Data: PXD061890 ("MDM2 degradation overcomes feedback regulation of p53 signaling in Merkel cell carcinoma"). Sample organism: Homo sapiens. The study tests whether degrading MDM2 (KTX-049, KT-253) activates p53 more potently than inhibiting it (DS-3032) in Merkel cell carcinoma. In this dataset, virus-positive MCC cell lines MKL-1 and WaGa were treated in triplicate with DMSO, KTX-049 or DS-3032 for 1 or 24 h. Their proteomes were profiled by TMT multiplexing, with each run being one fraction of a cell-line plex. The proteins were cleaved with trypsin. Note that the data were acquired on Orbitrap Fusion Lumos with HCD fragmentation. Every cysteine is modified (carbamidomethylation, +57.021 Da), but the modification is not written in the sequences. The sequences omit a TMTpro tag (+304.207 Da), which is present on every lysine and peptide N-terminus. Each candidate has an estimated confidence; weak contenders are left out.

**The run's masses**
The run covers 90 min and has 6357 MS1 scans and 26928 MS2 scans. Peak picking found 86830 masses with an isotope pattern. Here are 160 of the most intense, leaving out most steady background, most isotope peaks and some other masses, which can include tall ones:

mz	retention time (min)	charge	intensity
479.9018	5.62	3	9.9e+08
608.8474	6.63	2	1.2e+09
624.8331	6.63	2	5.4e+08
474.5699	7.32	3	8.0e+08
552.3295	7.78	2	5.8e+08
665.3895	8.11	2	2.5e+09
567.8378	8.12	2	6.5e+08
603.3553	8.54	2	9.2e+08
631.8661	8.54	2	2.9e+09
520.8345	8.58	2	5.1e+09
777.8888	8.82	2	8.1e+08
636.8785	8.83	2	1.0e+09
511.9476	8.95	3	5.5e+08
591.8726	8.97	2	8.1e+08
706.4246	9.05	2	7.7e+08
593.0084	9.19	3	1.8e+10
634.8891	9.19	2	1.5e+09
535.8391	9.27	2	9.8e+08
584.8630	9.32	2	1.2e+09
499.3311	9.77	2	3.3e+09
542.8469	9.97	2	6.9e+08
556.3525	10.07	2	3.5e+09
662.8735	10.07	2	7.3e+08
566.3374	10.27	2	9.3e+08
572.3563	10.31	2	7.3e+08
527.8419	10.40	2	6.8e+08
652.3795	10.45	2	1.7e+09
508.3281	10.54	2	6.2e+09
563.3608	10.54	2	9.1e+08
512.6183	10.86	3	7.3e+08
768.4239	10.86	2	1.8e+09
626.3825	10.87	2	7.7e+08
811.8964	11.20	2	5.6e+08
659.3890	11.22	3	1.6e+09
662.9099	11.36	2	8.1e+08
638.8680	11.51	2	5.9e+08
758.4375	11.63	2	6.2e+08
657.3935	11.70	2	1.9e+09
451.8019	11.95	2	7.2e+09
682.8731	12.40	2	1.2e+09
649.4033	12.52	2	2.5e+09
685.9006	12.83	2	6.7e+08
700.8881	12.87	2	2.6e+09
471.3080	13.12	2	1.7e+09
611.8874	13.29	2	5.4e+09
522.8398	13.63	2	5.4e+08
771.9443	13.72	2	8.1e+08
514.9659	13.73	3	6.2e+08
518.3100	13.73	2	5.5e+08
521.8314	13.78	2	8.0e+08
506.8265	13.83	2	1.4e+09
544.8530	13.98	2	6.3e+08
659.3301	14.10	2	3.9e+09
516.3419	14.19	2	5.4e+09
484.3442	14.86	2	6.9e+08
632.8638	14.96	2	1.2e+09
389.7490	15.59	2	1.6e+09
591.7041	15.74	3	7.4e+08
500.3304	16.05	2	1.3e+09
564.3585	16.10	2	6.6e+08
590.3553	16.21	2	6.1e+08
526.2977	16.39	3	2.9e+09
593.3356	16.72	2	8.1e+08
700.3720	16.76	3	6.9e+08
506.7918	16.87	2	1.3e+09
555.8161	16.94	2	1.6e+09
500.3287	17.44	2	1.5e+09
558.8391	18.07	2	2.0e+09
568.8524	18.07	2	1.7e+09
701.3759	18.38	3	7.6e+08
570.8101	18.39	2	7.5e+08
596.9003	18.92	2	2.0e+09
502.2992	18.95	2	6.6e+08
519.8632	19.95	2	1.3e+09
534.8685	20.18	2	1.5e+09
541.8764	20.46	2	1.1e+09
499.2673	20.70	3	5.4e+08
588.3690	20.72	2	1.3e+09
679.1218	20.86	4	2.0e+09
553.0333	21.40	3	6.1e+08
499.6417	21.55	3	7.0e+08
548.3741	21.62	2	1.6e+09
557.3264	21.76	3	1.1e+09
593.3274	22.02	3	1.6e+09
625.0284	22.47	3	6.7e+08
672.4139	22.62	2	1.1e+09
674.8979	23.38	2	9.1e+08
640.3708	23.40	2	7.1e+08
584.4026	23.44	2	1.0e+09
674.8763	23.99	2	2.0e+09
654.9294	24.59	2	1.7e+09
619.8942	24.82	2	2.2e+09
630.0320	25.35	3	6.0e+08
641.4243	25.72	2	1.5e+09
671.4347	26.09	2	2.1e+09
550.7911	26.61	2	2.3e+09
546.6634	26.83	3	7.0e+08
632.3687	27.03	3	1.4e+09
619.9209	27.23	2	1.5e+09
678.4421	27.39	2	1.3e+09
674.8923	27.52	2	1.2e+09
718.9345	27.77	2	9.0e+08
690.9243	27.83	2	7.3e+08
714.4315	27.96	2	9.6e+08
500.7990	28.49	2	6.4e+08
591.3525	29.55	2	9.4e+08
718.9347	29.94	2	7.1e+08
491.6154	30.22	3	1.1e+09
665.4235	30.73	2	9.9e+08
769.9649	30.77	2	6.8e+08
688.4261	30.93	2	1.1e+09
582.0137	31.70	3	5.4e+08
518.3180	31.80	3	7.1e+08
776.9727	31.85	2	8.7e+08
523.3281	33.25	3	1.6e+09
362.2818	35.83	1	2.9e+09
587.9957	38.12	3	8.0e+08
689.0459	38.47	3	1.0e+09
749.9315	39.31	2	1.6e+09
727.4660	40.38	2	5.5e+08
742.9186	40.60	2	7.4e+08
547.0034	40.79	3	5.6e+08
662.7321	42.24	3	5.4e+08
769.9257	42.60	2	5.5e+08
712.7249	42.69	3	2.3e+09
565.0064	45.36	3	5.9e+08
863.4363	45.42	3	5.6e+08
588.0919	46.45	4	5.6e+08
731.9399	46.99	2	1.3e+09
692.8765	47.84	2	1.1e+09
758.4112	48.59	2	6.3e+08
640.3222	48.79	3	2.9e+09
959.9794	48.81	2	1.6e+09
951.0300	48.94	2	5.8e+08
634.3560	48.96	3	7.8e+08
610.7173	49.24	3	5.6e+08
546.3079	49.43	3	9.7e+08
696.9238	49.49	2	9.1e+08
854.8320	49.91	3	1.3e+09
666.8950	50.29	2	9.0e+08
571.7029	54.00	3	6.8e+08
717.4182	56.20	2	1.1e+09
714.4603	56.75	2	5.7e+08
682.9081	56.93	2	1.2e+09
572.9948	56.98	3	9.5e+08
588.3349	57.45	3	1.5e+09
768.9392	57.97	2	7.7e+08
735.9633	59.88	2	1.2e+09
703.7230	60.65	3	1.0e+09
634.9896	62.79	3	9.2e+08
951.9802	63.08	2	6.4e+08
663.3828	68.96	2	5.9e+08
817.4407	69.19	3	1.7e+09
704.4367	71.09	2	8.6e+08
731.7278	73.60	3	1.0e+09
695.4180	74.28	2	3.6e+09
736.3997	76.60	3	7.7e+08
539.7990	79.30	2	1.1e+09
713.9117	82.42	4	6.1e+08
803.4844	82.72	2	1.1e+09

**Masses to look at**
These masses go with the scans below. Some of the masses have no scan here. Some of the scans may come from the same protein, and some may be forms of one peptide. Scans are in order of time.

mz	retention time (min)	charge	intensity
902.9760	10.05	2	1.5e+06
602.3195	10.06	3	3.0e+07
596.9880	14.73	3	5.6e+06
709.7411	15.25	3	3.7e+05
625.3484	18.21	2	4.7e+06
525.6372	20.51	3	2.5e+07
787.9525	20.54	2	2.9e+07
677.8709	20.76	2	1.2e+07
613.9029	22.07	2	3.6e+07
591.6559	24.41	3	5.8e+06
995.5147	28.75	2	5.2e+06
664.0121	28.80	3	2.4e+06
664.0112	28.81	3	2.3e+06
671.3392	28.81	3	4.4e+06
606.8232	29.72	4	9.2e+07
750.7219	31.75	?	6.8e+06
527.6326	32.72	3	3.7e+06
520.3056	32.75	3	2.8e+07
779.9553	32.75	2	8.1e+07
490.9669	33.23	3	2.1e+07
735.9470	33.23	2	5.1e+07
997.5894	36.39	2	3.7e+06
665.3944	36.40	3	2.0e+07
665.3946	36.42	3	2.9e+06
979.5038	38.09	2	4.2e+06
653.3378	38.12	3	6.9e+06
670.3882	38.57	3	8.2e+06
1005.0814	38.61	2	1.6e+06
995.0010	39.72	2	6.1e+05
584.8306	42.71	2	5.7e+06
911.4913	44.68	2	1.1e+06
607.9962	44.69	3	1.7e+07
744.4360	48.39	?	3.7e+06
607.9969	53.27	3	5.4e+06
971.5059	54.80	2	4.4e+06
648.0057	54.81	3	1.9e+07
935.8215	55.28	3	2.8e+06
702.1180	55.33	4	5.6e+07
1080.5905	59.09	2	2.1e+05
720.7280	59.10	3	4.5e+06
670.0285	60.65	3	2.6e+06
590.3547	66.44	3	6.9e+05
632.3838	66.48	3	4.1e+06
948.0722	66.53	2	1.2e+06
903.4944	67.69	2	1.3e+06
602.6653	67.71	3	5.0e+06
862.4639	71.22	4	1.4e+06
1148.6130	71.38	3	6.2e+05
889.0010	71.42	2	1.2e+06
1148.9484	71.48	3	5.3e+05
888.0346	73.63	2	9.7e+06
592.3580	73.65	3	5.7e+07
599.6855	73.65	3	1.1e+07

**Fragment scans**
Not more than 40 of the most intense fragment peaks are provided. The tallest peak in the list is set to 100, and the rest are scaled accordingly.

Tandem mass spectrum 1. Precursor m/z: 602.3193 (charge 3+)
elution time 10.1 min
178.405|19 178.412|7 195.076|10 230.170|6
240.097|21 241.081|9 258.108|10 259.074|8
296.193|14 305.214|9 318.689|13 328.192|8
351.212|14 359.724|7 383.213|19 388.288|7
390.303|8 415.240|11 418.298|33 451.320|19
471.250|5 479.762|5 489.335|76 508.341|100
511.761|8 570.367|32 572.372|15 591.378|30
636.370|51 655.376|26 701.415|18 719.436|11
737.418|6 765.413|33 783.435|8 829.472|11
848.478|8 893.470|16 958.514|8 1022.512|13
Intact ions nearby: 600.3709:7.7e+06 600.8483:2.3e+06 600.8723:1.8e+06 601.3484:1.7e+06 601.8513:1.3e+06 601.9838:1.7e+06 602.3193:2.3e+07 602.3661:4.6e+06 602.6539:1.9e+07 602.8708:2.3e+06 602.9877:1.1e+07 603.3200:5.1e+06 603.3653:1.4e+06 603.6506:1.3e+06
Peak labels:
- y(1), 451.320
- y(2), 508.341
- y(3), 655.376
- y(3) 2+, 328.192
- y(4), 783.435
- b(1), 418.298
- b(2), 489.335
- b(3), 636.370
- b(4), 765.413
- b(5), 893.470
- b(6), 1022.512
- y(3)-CH4SO, 591.378
- y(3)-CH4SO 2+, 296.193
- y(4)-CH4SO, 719.436
- y(5)-CH4SO, 848.478
- y(6)-H2O 2+, 511.761
- b(3)-CH4SO, 572.372
- b(4)-CH4SO, 701.415
- b(5)-CH4SO, 829.472
- b(6)-CH4SO, 958.514
- a(1), 390.303
- a(4), 737.418
- internal EQ-H2O, 240.097
- internal EQ, 258.108
- intact tag, 305.214
Candidates:
1. LAM[+15.9949]EQEQM[+15.9949]GK (99%)
Protein: pre-mRNA 3' end processing protein WDR33 (WDR33, Q9C0J8)

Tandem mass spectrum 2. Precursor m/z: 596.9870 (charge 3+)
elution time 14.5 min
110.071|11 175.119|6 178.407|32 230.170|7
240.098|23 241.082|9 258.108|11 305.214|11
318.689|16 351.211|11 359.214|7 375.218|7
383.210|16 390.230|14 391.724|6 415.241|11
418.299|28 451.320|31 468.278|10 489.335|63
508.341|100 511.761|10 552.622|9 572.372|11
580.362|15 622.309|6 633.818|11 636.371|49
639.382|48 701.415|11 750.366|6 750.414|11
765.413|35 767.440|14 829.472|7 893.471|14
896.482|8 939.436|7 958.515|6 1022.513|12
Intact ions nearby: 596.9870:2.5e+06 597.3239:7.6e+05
Relative to scan 1, this peptide measures about 16.00 Da lighter. Shared peaks include that scan's b(1), b(2), b(3), b(4), b(5), b(6), y(1) and y(2). Shifted by that mass: scan 1's y(3) to 639.382, y(4) to 767.440.
Peak labels:
- y(1), 451.320
- y(2), 508.341
- y(3), 639.382
- y(4), 767.440
- y(5), 896.482
- b(1), 418.299
- b(2), 489.335
- b(3), 636.371
- b(4), 765.413
- b(5), 893.471
- b(6), 1022.513
- y(4)-NH3, 750.414
- b(3)-CH4SO, 572.372
- b(4)-CH4SO, 701.415
- b(5)-CH4SO, 829.472
- b(6)-CH4SO, 958.515
- internal EQ-H2O, 240.098
- internal EQ, 258.108
- intact tag, 305.214
Candidates:
1. LAM[+15.9949]EQEQMGK (99%)
Protein: pre-mRNA 3' end processing protein WDR33 (WDR33, Q9C0J8)

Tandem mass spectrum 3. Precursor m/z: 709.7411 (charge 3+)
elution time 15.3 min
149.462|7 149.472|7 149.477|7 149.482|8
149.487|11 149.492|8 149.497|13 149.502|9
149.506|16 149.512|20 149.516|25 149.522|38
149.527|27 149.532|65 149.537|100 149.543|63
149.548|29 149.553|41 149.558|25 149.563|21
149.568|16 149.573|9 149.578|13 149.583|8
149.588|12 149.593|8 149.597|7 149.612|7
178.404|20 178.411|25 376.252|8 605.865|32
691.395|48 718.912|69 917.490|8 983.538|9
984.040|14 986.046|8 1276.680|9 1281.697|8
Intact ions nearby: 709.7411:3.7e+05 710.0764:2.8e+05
Peak labels:
- y(8) 2+, 605.865
- y(10) 2+, 718.912
- b(1), 376.252
- b(4), 691.395
- b(6), 917.490
Candidates:
1. ALSDPEPRPPQPSK (60%)
2. anything else (40%)
Protein: Death effector domain-containing protein (DEDD, O75618), if the peptide is right

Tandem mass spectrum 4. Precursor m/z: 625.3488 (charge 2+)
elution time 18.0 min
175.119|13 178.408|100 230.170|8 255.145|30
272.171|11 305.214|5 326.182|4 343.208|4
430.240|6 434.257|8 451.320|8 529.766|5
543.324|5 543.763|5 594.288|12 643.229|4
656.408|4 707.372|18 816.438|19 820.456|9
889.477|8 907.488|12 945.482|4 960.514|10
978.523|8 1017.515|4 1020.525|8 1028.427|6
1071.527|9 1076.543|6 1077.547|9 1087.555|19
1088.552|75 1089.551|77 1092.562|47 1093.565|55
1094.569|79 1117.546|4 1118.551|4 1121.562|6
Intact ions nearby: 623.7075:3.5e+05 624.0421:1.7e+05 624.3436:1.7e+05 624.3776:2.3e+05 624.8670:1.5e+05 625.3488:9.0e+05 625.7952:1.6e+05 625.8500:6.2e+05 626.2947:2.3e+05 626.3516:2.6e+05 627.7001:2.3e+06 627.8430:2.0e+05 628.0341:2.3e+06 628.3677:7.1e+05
Peak labels:
- y(1), 175.119
- y(2), 272.171
- y(3), 343.208
- y(4), 430.240
- y(5), 543.324
- y(6), 656.408
- y(7), 816.438
- b(1), 434.257
- b(2), 594.288
- b(3), 707.372
- b(4), 820.456
- b(5), 907.488
- b(6), 978.523
- y(2)-NH3, 255.145
- y(3)-NH3, 326.182
- b(5)-H2O, 889.477
- b(6)-H2O, 960.514
- intact tag, 305.214
Candidates:
1. ECLLSAPR (99%)
Protein: Condensin-2 complex subunit G2 (NCAPG2, Q86XI2)

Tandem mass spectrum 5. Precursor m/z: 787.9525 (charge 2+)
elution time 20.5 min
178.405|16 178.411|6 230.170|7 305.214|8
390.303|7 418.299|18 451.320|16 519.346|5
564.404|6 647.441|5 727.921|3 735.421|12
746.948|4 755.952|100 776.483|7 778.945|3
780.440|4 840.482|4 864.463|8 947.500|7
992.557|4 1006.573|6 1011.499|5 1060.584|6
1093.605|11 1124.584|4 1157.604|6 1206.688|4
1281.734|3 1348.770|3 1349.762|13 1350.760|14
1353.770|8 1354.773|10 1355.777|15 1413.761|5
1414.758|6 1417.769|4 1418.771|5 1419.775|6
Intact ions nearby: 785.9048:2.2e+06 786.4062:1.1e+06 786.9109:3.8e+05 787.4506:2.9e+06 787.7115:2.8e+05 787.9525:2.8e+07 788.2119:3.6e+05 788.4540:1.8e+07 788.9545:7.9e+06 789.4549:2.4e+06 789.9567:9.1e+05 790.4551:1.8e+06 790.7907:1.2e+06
Peak labels:
- y(1), 451.320
- y(2), 564.404
- y(4), 840.482
- y(7), 1157.604
- b(1), 418.299
- b(2), 519.346
- b(4), 735.421
- b(5), 864.463
- b(6), 1011.499
- b(7), 1124.584
- y(3)-CH4SO, 647.441
- y(4)-CH4SO, 776.483
- y(6)-CH4SO, 992.557
- y(7)-CH4SO, 1093.605
- b(6)-CH4SO, 947.500
- b(7)-CH4SO, 1060.584
- a(1), 390.303
- precursor-CH4SO 2+, 755.952
- precursor-H2O 2+, 778.945
- intact tag, 305.214
Candidates:
1. ITTDEM[+15.9949]IK (99%)
Protein: Sister chromatid cohesion protein PDS5 homolog A (PDS5A, Q29RF7)

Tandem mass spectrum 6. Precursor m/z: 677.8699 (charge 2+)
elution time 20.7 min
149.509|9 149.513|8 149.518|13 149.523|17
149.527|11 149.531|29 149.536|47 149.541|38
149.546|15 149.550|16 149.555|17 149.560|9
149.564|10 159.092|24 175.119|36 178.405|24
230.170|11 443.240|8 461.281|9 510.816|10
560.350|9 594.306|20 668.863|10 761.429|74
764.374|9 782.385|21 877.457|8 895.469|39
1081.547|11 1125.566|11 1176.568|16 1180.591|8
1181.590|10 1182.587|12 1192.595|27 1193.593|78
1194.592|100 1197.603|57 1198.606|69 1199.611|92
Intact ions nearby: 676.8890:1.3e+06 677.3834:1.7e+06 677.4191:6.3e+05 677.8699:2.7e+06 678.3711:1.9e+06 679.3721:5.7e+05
Peak labels:
- y(1), 175.119
- y(6), 761.429
- b(3), 594.306
- b(5), 782.385
- b(6), 895.469
- b(7), 1081.547
- y(3)-NH3, 443.240
- b(5)-H2O, 764.374
- b(6)-H2O, 877.457
- precursor-H2O 2+, 668.863
- imm W, 159.092
Candidates:
1. SSDTSLWVR (99%)
Protein: CMP-sialic acid transporter (SLC35A1, P78382)

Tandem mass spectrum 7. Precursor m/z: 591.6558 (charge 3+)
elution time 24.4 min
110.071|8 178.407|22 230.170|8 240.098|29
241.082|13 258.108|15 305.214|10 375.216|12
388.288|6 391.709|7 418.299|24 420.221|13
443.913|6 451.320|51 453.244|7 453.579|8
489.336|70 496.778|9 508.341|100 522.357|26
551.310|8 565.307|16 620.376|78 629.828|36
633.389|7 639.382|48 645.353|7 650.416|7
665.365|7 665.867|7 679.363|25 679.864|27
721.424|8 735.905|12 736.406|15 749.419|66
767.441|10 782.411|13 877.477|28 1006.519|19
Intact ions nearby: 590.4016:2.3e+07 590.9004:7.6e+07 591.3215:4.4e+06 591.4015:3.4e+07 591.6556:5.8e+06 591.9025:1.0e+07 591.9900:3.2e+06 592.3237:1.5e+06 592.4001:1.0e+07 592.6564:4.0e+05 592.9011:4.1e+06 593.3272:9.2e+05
Relative to scan 2, the neutral mass is about 15.99 Da lighter. Shared peaks include that scan's b(1), b(2), y(1), y(2), y(3) and y(4). Shifted by that mass: scan 2's b(3) to 620.376, b(4) to 749.419, b(5) to 877.477, b(6) to 1006.519.
Peak labels:
- y(1), 451.320
- y(2), 508.341
- y(3), 639.382
- y(4), 767.441
- b(1), 418.299
- b(2), 489.336
- b(3), 620.376
- b(4), 749.419
- b(5), 877.477
- b(6), 1006.519
- a(4), 721.424
- internal EQ-H2O, 240.098
- internal EQ, 258.108
- intact tag, 305.214
Candidates:
1. LAMEQEQMGK (99%)
Protein: pre-mRNA 3' end processing protein WDR33 (WDR33, Q9C0J8)

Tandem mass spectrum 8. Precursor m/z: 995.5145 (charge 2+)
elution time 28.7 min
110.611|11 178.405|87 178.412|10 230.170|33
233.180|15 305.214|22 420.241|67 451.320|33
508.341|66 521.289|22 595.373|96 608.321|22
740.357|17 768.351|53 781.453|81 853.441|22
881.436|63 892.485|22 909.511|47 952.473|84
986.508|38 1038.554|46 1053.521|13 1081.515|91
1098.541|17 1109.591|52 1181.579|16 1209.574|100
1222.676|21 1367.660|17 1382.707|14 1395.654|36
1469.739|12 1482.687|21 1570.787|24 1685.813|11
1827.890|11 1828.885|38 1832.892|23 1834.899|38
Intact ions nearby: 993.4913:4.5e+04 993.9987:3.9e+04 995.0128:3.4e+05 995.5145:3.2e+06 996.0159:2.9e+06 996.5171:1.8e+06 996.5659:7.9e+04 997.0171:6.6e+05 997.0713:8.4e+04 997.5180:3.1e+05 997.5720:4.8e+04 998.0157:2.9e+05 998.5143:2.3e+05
Peak labels:
- y(1), 451.320
- y(2), 508.341
- y(3), 595.373
- y(4), 781.453
- y(5), 909.511
- y(6), 1038.554
- y(7), 1109.591
- y(8), 1222.676
- y(9), 1382.707
- y(10), 1469.739
- y(11), 1570.787
- b(1), 420.241
- b(2), 521.289
- b(3), 608.321
- b(4), 768.351
- b(5), 881.436
- b(6), 952.473
- b(7), 1081.515
- b(8), 1209.574
- b(9), 1395.654
- b(10), 1482.687
- y(5)-NH3, 892.485
- a(4), 740.357
- a(5), 853.441
- a(7), 1053.521
- a(8), 1181.579
- a(9), 1367.660
- precursor-H2O 2+, 986.508
- intact tag, 305.214
Candidates:
1. DTSCLAEQWSGK (99%)
Protein: Protein canopy homolog 3 (CNPY3, Q9BT09)

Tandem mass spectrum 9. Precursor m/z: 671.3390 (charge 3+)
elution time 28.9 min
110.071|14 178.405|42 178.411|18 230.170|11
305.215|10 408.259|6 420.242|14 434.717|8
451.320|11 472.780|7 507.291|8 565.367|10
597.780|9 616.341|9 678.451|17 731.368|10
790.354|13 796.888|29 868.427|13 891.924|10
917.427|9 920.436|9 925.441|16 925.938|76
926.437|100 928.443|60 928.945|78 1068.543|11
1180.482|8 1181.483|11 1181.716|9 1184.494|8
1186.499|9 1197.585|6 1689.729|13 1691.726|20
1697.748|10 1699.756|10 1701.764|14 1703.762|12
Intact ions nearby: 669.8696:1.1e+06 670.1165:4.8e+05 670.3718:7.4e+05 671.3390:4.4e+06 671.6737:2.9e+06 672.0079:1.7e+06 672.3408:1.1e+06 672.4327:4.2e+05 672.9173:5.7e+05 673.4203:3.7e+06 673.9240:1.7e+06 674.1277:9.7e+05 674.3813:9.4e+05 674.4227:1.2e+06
Peak labels: nothing assigned
Candidates: unidentified

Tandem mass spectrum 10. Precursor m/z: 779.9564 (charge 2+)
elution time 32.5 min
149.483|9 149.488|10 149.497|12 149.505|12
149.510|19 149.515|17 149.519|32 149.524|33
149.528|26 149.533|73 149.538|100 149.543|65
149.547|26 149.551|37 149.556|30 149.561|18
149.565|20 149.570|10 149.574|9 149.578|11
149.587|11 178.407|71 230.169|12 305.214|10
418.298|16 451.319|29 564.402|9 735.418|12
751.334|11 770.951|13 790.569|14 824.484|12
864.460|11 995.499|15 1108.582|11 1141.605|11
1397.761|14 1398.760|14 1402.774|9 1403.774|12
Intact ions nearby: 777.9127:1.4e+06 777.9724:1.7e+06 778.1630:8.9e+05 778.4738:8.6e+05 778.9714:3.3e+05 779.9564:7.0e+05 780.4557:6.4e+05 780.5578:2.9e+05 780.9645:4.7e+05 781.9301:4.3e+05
Compared with scan 5, this peptide measures about 15.99 Da lighter. The peaks in common include scan 5's b(1), b(4), b(5), y(1) and y(2). Shifted by that mass: scan 5's b(6) to 995.499, b(7) to 1108.582, y(4) to 824.484, y(7) to 1141.605.
Peak labels:
- y(1), 451.319
- y(2), 564.402
- y(4), 824.484
- y(7), 1141.605
- b(1), 418.298
- b(4), 735.418
- b(5), 864.460
- b(6), 995.499
- b(7), 1108.582
- precursor-H2O 2+, 770.951
- intact tag, 305.214
Candidates:
1. ITTDEMIK (99%)
Protein: Sister chromatid cohesion protein PDS5 homolog A (PDS5A, Q29RF7)

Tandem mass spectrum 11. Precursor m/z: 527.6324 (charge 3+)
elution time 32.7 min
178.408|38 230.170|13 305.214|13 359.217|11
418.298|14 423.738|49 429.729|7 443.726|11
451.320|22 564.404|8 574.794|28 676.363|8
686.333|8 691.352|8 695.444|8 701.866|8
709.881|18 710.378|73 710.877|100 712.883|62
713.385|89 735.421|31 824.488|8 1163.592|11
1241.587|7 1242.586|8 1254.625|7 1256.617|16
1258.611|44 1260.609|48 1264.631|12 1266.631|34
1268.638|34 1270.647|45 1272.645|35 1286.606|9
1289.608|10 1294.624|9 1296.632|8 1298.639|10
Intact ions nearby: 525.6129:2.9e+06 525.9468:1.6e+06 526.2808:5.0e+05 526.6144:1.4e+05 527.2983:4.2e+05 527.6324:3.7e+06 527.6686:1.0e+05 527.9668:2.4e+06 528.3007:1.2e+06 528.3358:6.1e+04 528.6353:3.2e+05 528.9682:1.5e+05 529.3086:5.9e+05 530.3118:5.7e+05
Peak labels:
- y(1), 451.320
- y(2), 564.404
- y(3), 695.444
- y(4) 2+, 423.738
- y(7), 1163.592
- b(1), 418.298
- b(4), 735.421
- intact tag, 305.214
Candidates:
1. ITTDEMIK plus a sodium ion in place of a proton (+21.982 Da), site not determined (40%)
2. anything else (60%)
Protein: Sister chromatid cohesion protein PDS5 homolog A (PDS5A, Q29RF7), if the peptide is right

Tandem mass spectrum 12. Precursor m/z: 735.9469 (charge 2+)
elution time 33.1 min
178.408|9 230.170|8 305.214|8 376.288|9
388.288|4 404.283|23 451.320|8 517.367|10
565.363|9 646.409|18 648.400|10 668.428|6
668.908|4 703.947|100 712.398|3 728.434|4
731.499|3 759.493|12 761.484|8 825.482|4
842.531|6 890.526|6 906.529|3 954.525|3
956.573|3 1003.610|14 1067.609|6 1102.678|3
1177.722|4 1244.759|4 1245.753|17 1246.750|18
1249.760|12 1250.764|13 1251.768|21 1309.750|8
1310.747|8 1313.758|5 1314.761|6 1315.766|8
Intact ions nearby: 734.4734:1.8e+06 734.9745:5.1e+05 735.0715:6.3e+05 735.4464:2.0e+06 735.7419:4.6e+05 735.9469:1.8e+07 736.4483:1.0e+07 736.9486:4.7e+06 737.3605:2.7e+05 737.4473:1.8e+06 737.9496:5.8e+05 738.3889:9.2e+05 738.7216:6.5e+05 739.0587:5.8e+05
Peak labels:
- y(1), 451.320
- y(2), 565.363
- y(3), 712.398
- y(4), 825.482
- y(5), 954.525
- y(6), 1067.609
- b(1), 404.283
- b(2), 517.367
- b(3), 646.409
- b(4), 759.493
- b(5), 906.529
- y(3)-CH4SO, 648.400
- y(4)-CH4SO, 761.484
- y(5)-CH4SO, 890.526
- y(6)-CH4SO, 1003.610
- b(5)-CH4SO, 842.531
- b(6)-CH4SO, 956.573
- a(1), 376.288
- a(4), 731.499
- precursor-CH4SO 2+, 703.947
- intact tag, 305.214
Candidates:
1. VLELM[+15.9949]NK (99%)
Protein: Nuclear pore complex protein Nup93 (NUP93, Q8N1F7)

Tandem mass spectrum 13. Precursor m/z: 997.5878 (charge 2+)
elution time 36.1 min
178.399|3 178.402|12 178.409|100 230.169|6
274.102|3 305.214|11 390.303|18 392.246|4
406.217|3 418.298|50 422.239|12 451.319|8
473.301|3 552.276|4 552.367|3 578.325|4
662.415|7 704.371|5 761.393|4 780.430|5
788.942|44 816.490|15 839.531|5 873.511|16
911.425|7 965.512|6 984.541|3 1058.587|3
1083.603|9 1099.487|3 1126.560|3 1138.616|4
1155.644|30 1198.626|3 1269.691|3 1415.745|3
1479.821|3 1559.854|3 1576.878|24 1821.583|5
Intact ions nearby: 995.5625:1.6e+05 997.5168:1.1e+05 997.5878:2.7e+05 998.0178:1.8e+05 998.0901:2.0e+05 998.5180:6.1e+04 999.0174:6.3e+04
Peak labels:
- y(1), 451.319
- y(3), 662.415
- y(5), 816.490
- y(6), 873.511
- y(8), 1058.587
- y(9), 1155.644
- y(9) 2+, 578.325
- y(10), 1269.691
- y(12), 1479.821
- y(13), 1576.878
- y(13) 2+, 788.942
- b(1), 418.298
- b(5), 839.531
- y(7)-NH3, 984.541
- y(9)-NH3, 1138.616
- y(13)-NH3, 1559.854
- y(13)-NH3 2+, 780.430
- a(1), 390.303
- internal PPLN, 422.239
- intact tag, 305.214
Candidates:
1. IPPLNPGQGPGPNK (99%)
Protein: pre-mRNA 3' end processing protein WDR33 (WDR33, Q9C0J8)

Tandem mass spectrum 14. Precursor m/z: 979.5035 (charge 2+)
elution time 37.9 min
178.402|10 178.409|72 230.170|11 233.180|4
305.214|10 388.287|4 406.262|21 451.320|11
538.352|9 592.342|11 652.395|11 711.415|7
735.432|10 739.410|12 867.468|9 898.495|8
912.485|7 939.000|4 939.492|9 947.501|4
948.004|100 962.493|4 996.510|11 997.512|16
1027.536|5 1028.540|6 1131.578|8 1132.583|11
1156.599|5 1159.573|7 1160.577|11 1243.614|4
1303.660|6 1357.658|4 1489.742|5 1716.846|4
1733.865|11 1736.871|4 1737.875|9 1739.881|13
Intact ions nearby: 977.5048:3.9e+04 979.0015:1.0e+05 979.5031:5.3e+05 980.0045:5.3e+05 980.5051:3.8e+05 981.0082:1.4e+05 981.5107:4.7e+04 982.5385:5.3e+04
Peak labels:
- y(1), 451.320
- y(2), 538.352
- y(3), 652.395
- y(5), 962.493
- b(1), 406.262
- b(2), 592.342
- b(3), 739.410
- b(4), 867.468
- b(5), 996.510
- b(6), 1159.573
- y(4)-CH4SO, 735.432
- y(5)-CH4SO, 898.495
- y(6)-CH4SO, 1027.536
- a(3), 711.415
- a(6), 1131.578
- precursor-CH4SO 2+, 947.501
- intact tag, 305.214
- y(6)-CH4SO 13C, 1028.540
- a(6) 13C, 1132.583
Candidates:
1. TWFQEYM[+15.9949]NSK (99%)
Protein: Nuclear pore complex protein Nup93 (NUP93, Q8N1F7)

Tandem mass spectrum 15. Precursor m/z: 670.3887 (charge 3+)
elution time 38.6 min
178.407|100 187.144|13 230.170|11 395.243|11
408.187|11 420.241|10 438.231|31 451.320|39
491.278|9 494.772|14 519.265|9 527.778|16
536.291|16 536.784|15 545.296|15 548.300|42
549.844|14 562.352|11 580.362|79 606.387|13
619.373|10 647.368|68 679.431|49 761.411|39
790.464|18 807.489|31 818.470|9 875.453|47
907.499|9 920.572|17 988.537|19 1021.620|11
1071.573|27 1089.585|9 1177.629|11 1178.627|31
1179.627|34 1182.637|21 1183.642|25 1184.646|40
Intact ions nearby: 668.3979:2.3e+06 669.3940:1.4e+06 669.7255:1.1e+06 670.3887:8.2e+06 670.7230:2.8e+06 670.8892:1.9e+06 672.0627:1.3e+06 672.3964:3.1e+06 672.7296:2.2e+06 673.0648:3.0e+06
Peak labels:
- y(1), 451.320
- y(2), 580.362
- y(3), 679.431
- y(4), 807.489
- y(5), 920.572
- y(6), 1021.620
- b(1), 420.241
- b(2), 491.278
- b(3), 548.300
- b(4), 647.368
- b(5), 761.411
- b(6), 875.453
- b(7), 988.537
- b(8), 1089.585
- y(2)-H2O, 562.352
- y(4)-NH3, 790.464
- y(4)-H2O 2+, 395.243
- b(8)-H2O, 1071.573
- a(4), 619.373
Candidates:
1. DAGVNNLTIQVEK (99%)
Protein: Proton-coupled zinc antiporter SLC30A5 (SLC30A5, Q8TAD4)

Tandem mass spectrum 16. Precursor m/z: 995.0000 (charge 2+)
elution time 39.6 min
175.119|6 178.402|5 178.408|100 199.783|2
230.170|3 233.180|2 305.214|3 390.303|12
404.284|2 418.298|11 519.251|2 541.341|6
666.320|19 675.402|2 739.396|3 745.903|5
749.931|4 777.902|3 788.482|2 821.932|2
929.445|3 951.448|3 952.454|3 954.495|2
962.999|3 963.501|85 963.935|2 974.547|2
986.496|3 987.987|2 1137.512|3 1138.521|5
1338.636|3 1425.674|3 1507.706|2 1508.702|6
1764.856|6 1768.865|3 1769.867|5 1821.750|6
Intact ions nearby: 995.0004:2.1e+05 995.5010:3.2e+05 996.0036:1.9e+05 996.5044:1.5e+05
Peak labels:
- y(1), 175.119
- y(4), 519.251
- y(5), 666.320
- y(8), 951.448
- y(10), 1137.512
- b(1), 418.298
- b(4), 739.396
- y(14)-CH4SO, 1507.706
- b(4)-CH4SO, 675.402
- b(5)-CH4SO, 788.482
- b(7)-CH4SO, 974.547
- a(1), 390.303
- precursor-CH4SO 2+, 962.999
- intact tag, 305.214
- y(8) 13C, 952.454
Candidates:
1. IM[+15.9949]SSIGEGIDFSQER (99%)
Protein: Ankyrin repeat and SAM domain-containing protein 1A (ANKS1A, Q92625)

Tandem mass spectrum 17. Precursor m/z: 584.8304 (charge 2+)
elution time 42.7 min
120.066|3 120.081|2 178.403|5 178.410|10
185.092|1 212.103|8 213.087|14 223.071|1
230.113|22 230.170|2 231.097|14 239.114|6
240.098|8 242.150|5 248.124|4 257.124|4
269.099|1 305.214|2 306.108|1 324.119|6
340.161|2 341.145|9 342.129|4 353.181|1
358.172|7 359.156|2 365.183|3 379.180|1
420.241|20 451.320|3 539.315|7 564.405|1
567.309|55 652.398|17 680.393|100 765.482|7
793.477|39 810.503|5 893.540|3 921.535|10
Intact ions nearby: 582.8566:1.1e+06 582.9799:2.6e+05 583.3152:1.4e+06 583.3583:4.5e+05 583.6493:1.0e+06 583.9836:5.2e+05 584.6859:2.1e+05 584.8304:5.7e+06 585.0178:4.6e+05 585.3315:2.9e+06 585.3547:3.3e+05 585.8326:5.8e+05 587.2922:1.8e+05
Peak labels:
- y(1), 120.066
- y(2), 248.124
- b(1), 420.241
- b(2), 567.309
- b(3), 680.393
- b(4), 793.477
- b(5), 921.535
- y(2)-H2O, 230.113
- y(2)-NH3, 231.097
- y(3)-H2O, 358.172
- y(3)-NH3, 359.156
- a(2), 539.315
- a(3), 652.398
- a(4), 765.482
- a(5), 893.540
- internal LQ, 242.150
- internal QQ, 257.124
- imm F, 120.081
- intact tag, 305.214
Candidates:
1. DFLLQQT (99%)
Protein: Lactoylglutathione lyase (GLO1, Q04760)

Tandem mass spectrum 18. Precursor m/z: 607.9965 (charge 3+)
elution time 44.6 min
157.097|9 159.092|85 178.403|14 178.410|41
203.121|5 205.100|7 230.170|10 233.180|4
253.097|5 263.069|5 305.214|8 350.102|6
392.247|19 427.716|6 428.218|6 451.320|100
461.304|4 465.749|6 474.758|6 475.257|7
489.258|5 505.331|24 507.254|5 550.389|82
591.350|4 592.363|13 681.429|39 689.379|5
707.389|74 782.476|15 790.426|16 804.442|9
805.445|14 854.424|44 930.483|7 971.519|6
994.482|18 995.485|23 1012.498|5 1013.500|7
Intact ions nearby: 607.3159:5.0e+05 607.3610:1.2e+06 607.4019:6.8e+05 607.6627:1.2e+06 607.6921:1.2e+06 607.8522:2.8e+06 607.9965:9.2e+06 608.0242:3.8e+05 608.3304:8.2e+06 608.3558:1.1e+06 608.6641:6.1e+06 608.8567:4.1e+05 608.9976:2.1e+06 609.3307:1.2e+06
Peak labels:
- y(1), 451.320
- y(2), 550.389
- y(3), 681.429
- y(4), 782.476
- b(1), 392.247
- b(2), 505.331
- b(3), 592.363
- b(4), 707.389
- b(5), 854.424
- b(4)-H2O, 689.379
- b(5)-CH4SO, 790.426
- internal DM[+15.9949], 263.069
- internal SDM[+15.9949], 350.102
- imm W, 159.092
- intact tag, 305.214
Candidates:
1. SISDM[+15.9949]WTMVK (99%)
Protein: Nuclear pore complex protein Nup93 (NUP93, Q8N1F7)

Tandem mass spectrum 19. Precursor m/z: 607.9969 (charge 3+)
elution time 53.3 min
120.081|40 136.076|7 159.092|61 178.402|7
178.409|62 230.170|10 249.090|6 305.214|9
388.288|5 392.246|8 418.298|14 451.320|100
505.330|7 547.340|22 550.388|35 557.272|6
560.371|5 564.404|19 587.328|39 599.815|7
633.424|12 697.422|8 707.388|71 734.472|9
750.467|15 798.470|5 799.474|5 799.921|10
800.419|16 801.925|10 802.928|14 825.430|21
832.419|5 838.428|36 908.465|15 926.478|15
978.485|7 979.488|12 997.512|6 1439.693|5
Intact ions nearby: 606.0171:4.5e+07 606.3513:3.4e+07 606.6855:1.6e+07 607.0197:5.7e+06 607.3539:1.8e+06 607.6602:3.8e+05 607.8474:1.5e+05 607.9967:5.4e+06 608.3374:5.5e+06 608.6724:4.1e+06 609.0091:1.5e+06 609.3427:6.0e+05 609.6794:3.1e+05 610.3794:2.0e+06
Same precursor as scan 18, but 9 min later. A modification may sit on another residue here, which would move the fragments between the two sites. The peaks in common include scan 18's b(1), b(2), b(4), y(1) and y(2).
Peak labels:
- y(1), 451.320
- y(2), 550.388
- y(3), 697.422
- y(4), 798.470
- b(1), 392.246
- b(2), 505.330
- b(4), 707.388
- b(5), 838.428
- y(3)-CH4SO, 633.424
- y(4)-CH4SO, 734.472
- internal TM[+15.9949], 249.090
- imm W, 159.092
- intact tag, 305.214
- y(4) 13C, 799.474
Candidates:
1. SISDMWTM[+15.9949]VK (99%)
Protein: Nuclear pore complex protein Nup93 (NUP93, Q8N1F7)

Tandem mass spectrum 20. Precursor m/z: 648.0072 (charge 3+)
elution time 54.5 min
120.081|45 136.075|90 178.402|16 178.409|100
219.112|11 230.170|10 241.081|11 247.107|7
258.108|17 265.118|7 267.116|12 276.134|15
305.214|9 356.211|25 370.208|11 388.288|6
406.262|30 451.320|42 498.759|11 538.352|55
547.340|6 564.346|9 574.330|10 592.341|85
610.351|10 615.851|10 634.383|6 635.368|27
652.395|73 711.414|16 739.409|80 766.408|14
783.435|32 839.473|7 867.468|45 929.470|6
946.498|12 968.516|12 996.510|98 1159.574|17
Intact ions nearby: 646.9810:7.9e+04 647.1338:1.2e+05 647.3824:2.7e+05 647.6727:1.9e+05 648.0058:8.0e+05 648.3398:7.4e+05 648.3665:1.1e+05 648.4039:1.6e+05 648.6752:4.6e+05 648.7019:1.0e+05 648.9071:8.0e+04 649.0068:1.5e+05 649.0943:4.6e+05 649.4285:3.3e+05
Relative to scan 14, the neutral mass is about 15.99 Da lighter. The peaks in common include scan 14's b(2), b(3), b(4), b(5), b(6), y(1), y(2) and y(3). Shifted by that mass: scan 14's y(5) to 946.498.
Peak labels:
- y(1), 451.320
- y(2), 538.352
- y(3), 652.395
- y(4), 783.435
- y(5), 946.498
- b(1), 406.262
- b(2), 592.341
- b(3), 739.409
- b(4), 867.468
- b(5), 996.510
- b(6), 1159.574
- y(3)-H2O, 634.383
- y(3)-NH3, 635.368
- y(4)-NH3, 766.408
- y(5)-NH3, 929.470
- b(2)-H2O, 574.330
- a(2), 564.346
- a(3), 711.414
- a(4), 839.473
- a(5), 968.516
- internal QE, 258.108
- internal FQ, 276.134
- imm F, 120.081
- imm Y, 136.075
- intact tag, 305.214
Candidates:
1. TWFQEYMNSK (99%)
Protein: Nuclear pore complex protein Nup93 (NUP93, Q8N1F7)

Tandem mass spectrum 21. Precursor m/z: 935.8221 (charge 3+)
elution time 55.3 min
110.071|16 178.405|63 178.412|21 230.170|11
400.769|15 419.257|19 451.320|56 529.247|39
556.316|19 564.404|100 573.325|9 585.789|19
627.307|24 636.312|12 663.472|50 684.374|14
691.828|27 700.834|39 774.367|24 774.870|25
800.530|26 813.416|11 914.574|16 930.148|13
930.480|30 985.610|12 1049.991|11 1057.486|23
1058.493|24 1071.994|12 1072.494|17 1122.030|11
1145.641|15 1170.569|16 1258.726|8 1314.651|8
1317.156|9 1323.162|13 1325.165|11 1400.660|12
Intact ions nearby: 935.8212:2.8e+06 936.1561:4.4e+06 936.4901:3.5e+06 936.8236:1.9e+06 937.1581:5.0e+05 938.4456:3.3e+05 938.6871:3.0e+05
Peak labels:
- y(1), 451.320
- y(2), 564.404
- y(3), 663.472
- y(4), 800.530
- y(4) 2+, 400.769
- y(5), 914.574
- y(6), 985.610
- y(7), 1145.641
- y(7) 2+, 573.325
- y(8), 1258.726
- b(1), 419.257
- b(2), 556.316
- b(3), 684.374
- b(4), 813.416
- b(6), 1057.486
- b(6) 2+, 529.247
- b(7), 1170.569
- b(7) 2+, 585.789
- b(8) 2+, 636.312
- b(9), 1400.660
- b(9) 2+, 700.834
- b(10) 2+, 774.367
- b(15) 2+, 1071.994
- b(8)-H2O 2+, 627.307
- b(9)-H2O 2+, 691.828
- precursor-NH3 3+, 930.148
- imm H, 110.071
- b(10) 2+ 13C, 774.870
- precursor-NH3 3+ 13C, 930.480
- b(6) 13C, 1058.493
- b(15) 2+ 13C, 1072.494
Candidates:
1. NHQEEDLTEFLCANHVLK (99%)
Protein: Protein canopy homolog 3 (CNPY3, Q9BT09)

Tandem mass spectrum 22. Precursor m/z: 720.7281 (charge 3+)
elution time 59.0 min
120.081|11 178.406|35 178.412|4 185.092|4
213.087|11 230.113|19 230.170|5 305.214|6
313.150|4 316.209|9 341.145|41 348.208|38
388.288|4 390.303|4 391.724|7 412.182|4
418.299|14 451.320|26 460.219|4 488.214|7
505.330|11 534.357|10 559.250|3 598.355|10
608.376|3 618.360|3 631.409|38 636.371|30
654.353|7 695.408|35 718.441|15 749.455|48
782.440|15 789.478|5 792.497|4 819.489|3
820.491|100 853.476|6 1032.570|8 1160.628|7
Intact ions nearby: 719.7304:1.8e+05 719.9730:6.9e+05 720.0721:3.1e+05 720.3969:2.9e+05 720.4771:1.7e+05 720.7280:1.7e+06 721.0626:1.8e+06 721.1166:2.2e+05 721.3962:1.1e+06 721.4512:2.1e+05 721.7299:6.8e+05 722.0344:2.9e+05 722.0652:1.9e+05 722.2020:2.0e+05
Peak labels:
- y(1), 451.320
- y(2), 598.355
- y(3), 695.408
- y(3) 2+, 348.208
- y(4), 782.440
- y(4) 2+, 391.724
- y(5), 853.476
- b(1), 418.299
- b(2), 505.330
- b(3), 636.371
- b(4), 749.455
- b(5), 820.491
- b(7), 1032.570
- b(8), 1160.628
- y(2)-CH4SO, 534.357
- y(3)-CH4SO, 631.409
- y(3)-CH4SO 2+, 316.209
- y(4)-CH4SO, 718.441
- y(5)-CH4SO, 789.478
- b(3)-H2O, 618.360
- a(1), 390.303
- a(3), 608.376
- a(5), 792.497
- internal SP, 185.092
- internal PD, 213.087
- internal PDQ, 341.145
- internal APDQ, 412.182
- internal PDQF, 488.214
- internal PDQFA, 559.250
- imm F, 120.081
- intact tag, 305.214
Candidates:
1. ISMLAPDQFASPM[+15.9949]K (99%)
Protein: Sister chromatid cohesion protein PDS5 homolog A (PDS5A, Q29RF7)

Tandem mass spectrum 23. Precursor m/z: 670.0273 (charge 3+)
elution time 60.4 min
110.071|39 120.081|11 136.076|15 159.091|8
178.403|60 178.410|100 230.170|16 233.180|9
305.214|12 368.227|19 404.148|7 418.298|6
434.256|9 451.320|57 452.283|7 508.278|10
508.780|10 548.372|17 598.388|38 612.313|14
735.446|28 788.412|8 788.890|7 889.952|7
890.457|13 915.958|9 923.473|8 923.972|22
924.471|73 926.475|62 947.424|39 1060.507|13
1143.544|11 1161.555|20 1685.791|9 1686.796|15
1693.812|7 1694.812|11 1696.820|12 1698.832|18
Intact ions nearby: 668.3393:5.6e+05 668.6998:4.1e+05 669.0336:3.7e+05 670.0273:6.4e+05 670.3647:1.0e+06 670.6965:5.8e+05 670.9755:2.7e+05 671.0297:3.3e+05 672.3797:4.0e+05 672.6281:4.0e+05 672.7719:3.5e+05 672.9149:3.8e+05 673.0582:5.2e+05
Peak labels: nothing assigned
Candidates: unidentified

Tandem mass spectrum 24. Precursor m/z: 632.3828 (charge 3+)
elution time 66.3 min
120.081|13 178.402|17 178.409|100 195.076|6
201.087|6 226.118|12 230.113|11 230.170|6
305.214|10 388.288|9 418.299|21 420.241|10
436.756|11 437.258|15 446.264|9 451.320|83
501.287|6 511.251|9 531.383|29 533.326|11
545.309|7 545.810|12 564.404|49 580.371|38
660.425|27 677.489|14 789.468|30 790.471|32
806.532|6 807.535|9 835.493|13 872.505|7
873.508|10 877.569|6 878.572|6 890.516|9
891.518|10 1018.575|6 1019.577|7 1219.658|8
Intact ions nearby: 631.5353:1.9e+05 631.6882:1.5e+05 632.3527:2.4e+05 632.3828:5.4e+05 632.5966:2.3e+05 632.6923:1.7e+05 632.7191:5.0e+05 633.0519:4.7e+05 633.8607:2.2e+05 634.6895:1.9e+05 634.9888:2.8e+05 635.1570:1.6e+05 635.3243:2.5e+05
Peak labels:
- y(1), 451.320
- y(2), 564.404
- y(3), 677.489
- y(4), 806.532
- y(5), 877.569
- b(1), 418.299
- b(2), 531.383
- b(3), 660.425
- b(4), 789.468
- b(5), 890.516
- b(6), 1018.575
- b(5)-H2O, 872.505
- internal AE, 201.087
- internal TQ, 230.113
- intact tag, 305.214
- y(5) 13C, 878.572
- b(5) 13C, 891.518
- b(6) 13C, 1019.577
Candidates:
1. LLEETQAELLK (99%)
Protein: SRC kinase signaling inhibitor 1 (SRCIN1, Q9C0H9)

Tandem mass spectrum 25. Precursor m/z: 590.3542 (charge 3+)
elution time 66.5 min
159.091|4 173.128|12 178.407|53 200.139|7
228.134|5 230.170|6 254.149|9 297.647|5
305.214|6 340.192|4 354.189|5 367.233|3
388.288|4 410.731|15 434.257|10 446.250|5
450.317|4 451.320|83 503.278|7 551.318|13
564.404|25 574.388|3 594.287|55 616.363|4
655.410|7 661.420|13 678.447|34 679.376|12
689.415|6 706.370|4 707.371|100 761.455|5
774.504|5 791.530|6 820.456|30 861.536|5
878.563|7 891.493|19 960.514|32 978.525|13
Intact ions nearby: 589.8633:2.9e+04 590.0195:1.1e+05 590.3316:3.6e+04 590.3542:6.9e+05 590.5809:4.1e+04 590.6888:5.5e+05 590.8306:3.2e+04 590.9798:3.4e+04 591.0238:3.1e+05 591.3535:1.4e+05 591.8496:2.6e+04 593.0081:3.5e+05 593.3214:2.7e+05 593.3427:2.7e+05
Peak labels:
- y(1), 451.320
- y(2), 564.404
- y(3), 678.447
- y(4), 791.530
- y(5), 878.563
- b(1), 434.257
- b(2), 594.287
- b(3), 707.371
- b(4), 820.456
- b(5), 891.493
- b(6), 978.525
- y(3)-NH3, 661.420
- y(4)-NH3, 774.504
- y(5)-NH3, 861.536
- b(6)-H2O, 960.514
- a(3), 679.376
- internal LN-CO, 200.139
- internal LN, 228.134
- intact tag, 305.214
Candidates:
1. ECILASLNIK (99%)
Protein: Calcium-activated potassium channel subunit alpha-1 (KCNMA1, Q12791)

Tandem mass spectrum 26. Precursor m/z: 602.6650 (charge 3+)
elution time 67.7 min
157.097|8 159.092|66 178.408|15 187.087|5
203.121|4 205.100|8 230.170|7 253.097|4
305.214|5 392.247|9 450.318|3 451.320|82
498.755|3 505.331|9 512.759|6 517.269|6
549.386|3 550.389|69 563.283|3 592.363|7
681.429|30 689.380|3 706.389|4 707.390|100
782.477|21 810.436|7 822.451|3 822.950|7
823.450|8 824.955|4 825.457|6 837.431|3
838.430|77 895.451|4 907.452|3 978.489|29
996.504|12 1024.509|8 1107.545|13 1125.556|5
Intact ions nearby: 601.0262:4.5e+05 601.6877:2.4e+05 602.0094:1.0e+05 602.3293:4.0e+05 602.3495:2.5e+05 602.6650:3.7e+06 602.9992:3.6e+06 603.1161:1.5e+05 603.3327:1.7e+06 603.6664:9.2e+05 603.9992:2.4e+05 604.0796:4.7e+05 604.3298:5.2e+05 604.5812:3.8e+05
Against scan 18, this peptide measures about 15.99 Da lighter. Shared peaks include that scan's b(1), b(2), b(3), b(4), y(1), y(2), y(3) and y(4). Shifted by that mass: scan 18's b(5) to 838.430.
Peak labels:
- y(1), 451.320
- y(2), 550.389
- y(3), 681.429
- y(4), 782.477
- b(1), 392.247
- b(2), 505.331
- b(3), 592.363
- b(4), 707.390
- b(5), 838.430
- b(6), 1024.509
- b(7), 1125.556
- b(4)-H2O, 689.380
- b(7)-H2O, 1107.545
- a(5), 810.436
- imm W, 159.092
- intact tag, 305.214
Candidates:
1. SISDMWTMVK (99%)
Protein: Nuclear pore complex protein Nup93 (NUP93, Q8N1F7)

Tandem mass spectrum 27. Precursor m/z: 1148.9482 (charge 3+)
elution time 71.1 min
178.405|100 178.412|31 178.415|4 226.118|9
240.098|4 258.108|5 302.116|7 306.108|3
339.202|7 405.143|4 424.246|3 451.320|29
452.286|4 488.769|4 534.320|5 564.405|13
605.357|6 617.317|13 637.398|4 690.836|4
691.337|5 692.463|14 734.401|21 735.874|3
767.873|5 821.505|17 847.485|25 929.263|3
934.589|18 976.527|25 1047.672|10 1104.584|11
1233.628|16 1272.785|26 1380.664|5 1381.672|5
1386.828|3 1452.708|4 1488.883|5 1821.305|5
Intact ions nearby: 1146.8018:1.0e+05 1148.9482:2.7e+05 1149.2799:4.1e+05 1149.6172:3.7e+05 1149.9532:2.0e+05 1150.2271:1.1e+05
Peak labels:
- y(1), 451.320
- y(2), 564.405
- y(3), 692.463
- y(4), 821.505
- y(5), 934.589
- y(6), 1047.672
- y(8), 1272.785
- y(9), 1386.828
- b(2), 534.320
- b(3), 605.357
- b(4), 734.401
- b(5), 847.485
- b(6), 976.527
- b(7), 1104.584
- b(8), 1233.628
- b(9), 1380.664
- internal PQ, 226.118
- internal EQ-H2O, 240.098
- internal EQ, 258.108
- internal PQL, 339.202
- internal QEM[+15.9949], 405.143
- internal PQLL, 452.286
- b(9) 13C, 1381.672
Candidates:
1. TQAEIEQEM[+15.9949]ATLQYTNPQLLEQLK via the M+1 peak (99%)
Protein: pre-mRNA 3' end processing protein WDR33 (WDR33, Q9C0J8)

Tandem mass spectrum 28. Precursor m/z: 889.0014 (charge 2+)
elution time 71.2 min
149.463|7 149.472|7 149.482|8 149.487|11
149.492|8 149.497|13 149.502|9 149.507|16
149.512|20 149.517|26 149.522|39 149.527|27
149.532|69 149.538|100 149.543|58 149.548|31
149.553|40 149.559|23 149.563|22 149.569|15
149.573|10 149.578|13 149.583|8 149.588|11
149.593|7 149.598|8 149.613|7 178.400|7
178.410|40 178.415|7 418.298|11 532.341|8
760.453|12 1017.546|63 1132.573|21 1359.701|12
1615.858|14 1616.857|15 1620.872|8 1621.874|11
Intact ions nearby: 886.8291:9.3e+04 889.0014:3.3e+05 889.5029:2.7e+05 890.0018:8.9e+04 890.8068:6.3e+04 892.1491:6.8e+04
Peak labels:
- y(9), 1017.546
- y(10), 1132.573
- y(12), 1359.701
- b(1), 418.298
- b(2), 532.341
- b(4), 760.453
Candidates:
1. LNLN[+0.9840]GNWLLTASR (70%)
2. anything else (30%)
Protein: pre-mRNA 3' end processing protein WDR33 (WDR33, Q9C0J8), if the peptide is right

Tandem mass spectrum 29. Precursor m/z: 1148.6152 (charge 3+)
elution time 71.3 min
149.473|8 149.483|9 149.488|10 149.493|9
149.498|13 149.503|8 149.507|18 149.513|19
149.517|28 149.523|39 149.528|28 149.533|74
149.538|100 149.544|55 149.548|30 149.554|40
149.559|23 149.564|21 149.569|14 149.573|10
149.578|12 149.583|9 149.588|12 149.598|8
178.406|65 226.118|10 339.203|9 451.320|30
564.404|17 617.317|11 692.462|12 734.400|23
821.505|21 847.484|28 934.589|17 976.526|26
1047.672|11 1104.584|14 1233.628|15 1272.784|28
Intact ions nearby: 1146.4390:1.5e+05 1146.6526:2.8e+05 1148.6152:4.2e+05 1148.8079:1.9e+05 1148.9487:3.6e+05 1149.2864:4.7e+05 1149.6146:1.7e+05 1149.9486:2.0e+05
Peak labels:
- y(1), 451.320
- y(2), 564.404
- y(3), 692.462
- y(4), 821.505
- y(5), 934.589
- y(6), 1047.672
- y(8), 1272.784
- b(4), 734.400
- b(5), 847.484
- b(6), 976.526
- b(7), 1104.584
- b(8), 1233.628
- internal PQL, 339.203
Candidates:
1. TQAEIEQEM[+15.9949]ATLQYTNPQLLEQLK (99%)
Protein: pre-mRNA 3' end processing protein WDR33 (WDR33, Q9C0J8)

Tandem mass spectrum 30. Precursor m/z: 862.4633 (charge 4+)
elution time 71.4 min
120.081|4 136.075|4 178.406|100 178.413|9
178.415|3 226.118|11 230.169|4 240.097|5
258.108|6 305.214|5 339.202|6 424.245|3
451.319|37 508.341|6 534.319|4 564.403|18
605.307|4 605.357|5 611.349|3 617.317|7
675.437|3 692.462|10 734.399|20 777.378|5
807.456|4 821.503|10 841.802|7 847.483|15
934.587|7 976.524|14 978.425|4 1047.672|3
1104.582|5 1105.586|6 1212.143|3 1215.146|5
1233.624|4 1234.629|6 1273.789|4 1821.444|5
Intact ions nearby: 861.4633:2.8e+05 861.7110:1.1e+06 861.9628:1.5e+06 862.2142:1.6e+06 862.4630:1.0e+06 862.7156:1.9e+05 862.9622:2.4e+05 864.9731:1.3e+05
Peak labels:
- y(1), 451.319
- y(2), 564.403
- y(3), 692.462
- y(4), 821.503
- y(5), 934.587
- y(6), 1047.672
- b(2), 534.319
- b(3), 605.357
- b(4), 734.399
- b(5), 847.483
- b(6), 976.524
- b(7), 1104.582
- b(8), 1233.624
- y(3)-NH3, 675.437
- internal PQ, 226.118
- internal EQ-H2O, 240.097
- internal EQ, 258.108
- internal PQL, 339.202
- imm Y, 136.075
- intact tag, 305.214
- b(7) 13C, 1105.586
- b(8) 13C, 1234.629
Candidates:
1. TQAEIEQEM[+15.9949]ATLQYTNPQLLEQLK via the M+3 peak (95%)
Protein: pre-mRNA 3' end processing protein WDR33 (WDR33, Q9C0J8)

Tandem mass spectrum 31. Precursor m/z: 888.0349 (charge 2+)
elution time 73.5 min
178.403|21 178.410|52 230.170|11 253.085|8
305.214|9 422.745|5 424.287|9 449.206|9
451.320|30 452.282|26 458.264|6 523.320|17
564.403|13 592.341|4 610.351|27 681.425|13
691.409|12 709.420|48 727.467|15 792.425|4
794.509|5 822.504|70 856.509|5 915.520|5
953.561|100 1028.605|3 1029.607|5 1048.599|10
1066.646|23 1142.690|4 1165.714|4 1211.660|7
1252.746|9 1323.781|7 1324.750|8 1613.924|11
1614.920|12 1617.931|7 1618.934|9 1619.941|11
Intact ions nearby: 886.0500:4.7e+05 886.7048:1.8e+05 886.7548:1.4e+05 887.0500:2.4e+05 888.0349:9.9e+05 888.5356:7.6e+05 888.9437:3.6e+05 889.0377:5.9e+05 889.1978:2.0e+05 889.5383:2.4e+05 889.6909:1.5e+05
Peak labels:
- y(1), 451.320
- y(2), 564.403
- y(3), 727.467
- y(4), 856.509
- y(5), 953.561
- y(6), 1066.646
- y(7), 1165.714
- y(8), 1252.746
- y(9), 1323.781
- b(1), 452.282
- b(2), 523.320
- b(3), 610.351
- b(4), 709.420
- b(5), 822.504
- b(7), 1048.599
- b(8), 1211.660
- b(9), 1324.750
- b(3)-H2O, 592.341
- b(4)-H2O, 691.409
- a(1), 424.287
- a(4), 681.425
- a(5), 794.509
- intact tag, 305.214
Candidates:
1. FASVLPEYLK (99%)
Protein: Condensin-2 complex subunit G2 (NCAPG2, Q86XI2)

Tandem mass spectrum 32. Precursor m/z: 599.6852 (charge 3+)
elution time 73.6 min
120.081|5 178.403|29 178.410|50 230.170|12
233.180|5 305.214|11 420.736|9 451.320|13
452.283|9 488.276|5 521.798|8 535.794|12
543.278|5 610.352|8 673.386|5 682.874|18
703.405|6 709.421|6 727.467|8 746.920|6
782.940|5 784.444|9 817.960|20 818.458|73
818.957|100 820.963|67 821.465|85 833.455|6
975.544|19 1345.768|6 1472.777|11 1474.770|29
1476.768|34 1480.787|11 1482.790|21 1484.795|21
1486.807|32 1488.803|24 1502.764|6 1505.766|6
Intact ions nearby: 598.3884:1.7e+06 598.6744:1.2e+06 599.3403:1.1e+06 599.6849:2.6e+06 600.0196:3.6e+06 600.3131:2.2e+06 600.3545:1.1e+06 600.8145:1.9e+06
Peak labels:
- y(1), 451.320
- y(3), 727.467
- y(5), 975.544
- y(5) 2+, 488.276
- y(9), 1345.768
- y(9) 2+, 673.386
- b(1), 452.283
- b(3), 610.352
- b(4), 709.421
- imm F, 120.081
- intact tag, 305.214
Candidates:
1. FASVLPEYLK and a sodium ion in place of a proton (+21.982 Da), position not fixed by the fragments (40%)
2. anything else (60%)
Protein: Condensin-2 complex subunit G2 (NCAPG2, Q86XI2), if the peptide is right

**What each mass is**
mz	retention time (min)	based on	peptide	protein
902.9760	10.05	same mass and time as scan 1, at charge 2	LAM[+15.9949]EQEQM[+15.9949]GK	WDR33
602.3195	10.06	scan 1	LAM[+15.9949]EQEQM[+15.9949]GK	WDR33
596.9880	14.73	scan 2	LAM[+15.9949]EQEQMGK	WDR33
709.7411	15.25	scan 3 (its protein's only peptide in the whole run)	ALSDPEPRPPQPSK (uncertain)	DEDD, if the peptide is right (rests on one peptide)
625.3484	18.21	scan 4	ECLLSAPR	NCAPG2
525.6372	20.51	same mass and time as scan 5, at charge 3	ITTDEM[+15.9949]IK	PDS5A
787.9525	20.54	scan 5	ITTDEM[+15.9949]IK	PDS5A
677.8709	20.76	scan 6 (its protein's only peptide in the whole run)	SSDTSLWVR	SLC35A1 (rests on one peptide)
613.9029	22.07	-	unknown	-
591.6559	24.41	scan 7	LAMEQEQMGK	WDR33
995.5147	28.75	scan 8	DTSCLAEQWSGK	CNPY3
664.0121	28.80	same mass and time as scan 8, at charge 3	DTSCLAEQWSGK	CNPY3
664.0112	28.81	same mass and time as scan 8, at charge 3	DTSCLAEQWSGK	CNPY3
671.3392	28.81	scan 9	unknown	-
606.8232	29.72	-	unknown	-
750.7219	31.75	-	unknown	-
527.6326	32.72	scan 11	ITTDEMIK plus a sodium ion in place of a proton (+21.982 Da), site not determined (only a guess)	PDS5A, if the peptide is right
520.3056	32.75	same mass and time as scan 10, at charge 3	ITTDEMIK	PDS5A
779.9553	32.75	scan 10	ITTDEMIK	PDS5A
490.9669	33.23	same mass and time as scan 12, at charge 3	VLELM[+15.9949]NK	NUP93
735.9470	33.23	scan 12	VLELM[+15.9949]NK	NUP93
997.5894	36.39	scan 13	IPPLNPGQGPGPNK	WDR33
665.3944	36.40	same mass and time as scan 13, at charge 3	IPPLNPGQGPGPNK	WDR33
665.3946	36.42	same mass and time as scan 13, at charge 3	IPPLNPGQGPGPNK	WDR33
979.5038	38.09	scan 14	TWFQEYM[+15.9949]NSK	NUP93
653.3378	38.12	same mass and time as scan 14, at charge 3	TWFQEYM[+15.9949]NSK	NUP93
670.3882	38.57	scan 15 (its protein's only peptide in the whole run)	DAGVNNLTIQVEK	SLC30A5 (rests on one peptide)
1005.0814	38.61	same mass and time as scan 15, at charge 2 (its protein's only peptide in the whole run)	DAGVNNLTIQVEK	SLC30A5 (rests on one peptide)
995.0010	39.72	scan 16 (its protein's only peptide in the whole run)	IM[+15.9949]SSIGEGIDFSQER	ANKS1A (rests on one peptide)
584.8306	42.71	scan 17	DFLLQQT	GLO1
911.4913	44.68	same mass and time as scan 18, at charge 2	SISDM[+15.9949]WTMVK	NUP93
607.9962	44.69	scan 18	SISDM[+15.9949]WTMVK	NUP93
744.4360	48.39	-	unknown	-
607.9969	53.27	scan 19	SISDMWTM[+15.9949]VK	NUP93
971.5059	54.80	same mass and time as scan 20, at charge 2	TWFQEYMNSK	NUP93
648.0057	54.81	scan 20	TWFQEYMNSK	NUP93
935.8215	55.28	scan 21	NHQEEDLTEFLCANHVLK	CNPY3
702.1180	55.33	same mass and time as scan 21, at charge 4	NHQEEDLTEFLCANHVLK	CNPY3
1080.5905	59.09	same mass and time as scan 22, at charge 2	ISMLAPDQFASPM[+15.9949]K	PDS5A
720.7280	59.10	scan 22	ISMLAPDQFASPM[+15.9949]K	PDS5A
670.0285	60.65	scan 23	unknown	-
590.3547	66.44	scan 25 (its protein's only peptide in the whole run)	ECILASLNIK	KCNMA1 (rests on one peptide)
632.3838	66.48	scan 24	LLEETQAELLK	SRCIN1
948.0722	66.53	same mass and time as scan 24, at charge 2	LLEETQAELLK	SRCIN1
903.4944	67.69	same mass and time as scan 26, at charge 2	SISDMWTMVK	NUP93
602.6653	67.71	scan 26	SISDMWTMVK	NUP93
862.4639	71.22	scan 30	TQAEIEQEM[+15.9949]ATLQYTNPQLLEQLK via the M+3 peak	WDR33
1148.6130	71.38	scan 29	TQAEIEQEM[+15.9949]ATLQYTNPQLLEQLK	WDR33
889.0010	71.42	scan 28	LNLN[+0.9840]GNWLLTASR (uncertain)	WDR33, if the peptide is right
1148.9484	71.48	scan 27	TQAEIEQEM[+15.9949]ATLQYTNPQLLEQLK via the M+1 peak	WDR33
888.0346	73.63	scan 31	FASVLPEYLK	NCAPG2
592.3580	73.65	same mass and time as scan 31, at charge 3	FASVLPEYLK	NCAPG2
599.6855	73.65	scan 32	FASVLPEYLK + a sodium ion in place of a proton (+21.982 Da) (site open) (only a guess)	NCAPG2, if the peptide is right

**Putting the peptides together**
- Scans 1, 2, 7, 13, 27, 29 and 30: 3 peptides of pre-mRNA 3' end processing protein WDR33 (WDR33, Q9C0J8). These scans cover residues 452-461, 537-560 and 943-956 of its 1336 residues. Scan 28 may belong here too.
- Scans 4 and 31: 2 peptides of Condensin-2 complex subunit G2 (NCAPG2, Q86XI2). These scans cover residues 651-660 and 775-782 of its 1143 residues. Scan 32 may belong here too.
- Scans 5, 10 and 22: 2 peptides of Sister chromatid cohesion protein PDS5 homolog A (PDS5A, Q29RF7). These scans cover residues 36-43 and 783-796 of its 1337 residues. Scan 11 may belong here too.
- Scans 8 and 21: 2 peptides of Protein canopy homolog 3 (CNPY3, Q9BT09). These scans cover residues 183-200 and 203-214 of its 278 residues.
- Scans 12, 14, 18, 19, 20 and 26: 3 peptides of Nuclear pore complex protein Nup93 (NUP93, Q8N1F7). These scans cover residues 219-228, 350-359 and 638-644 of its 819 residues.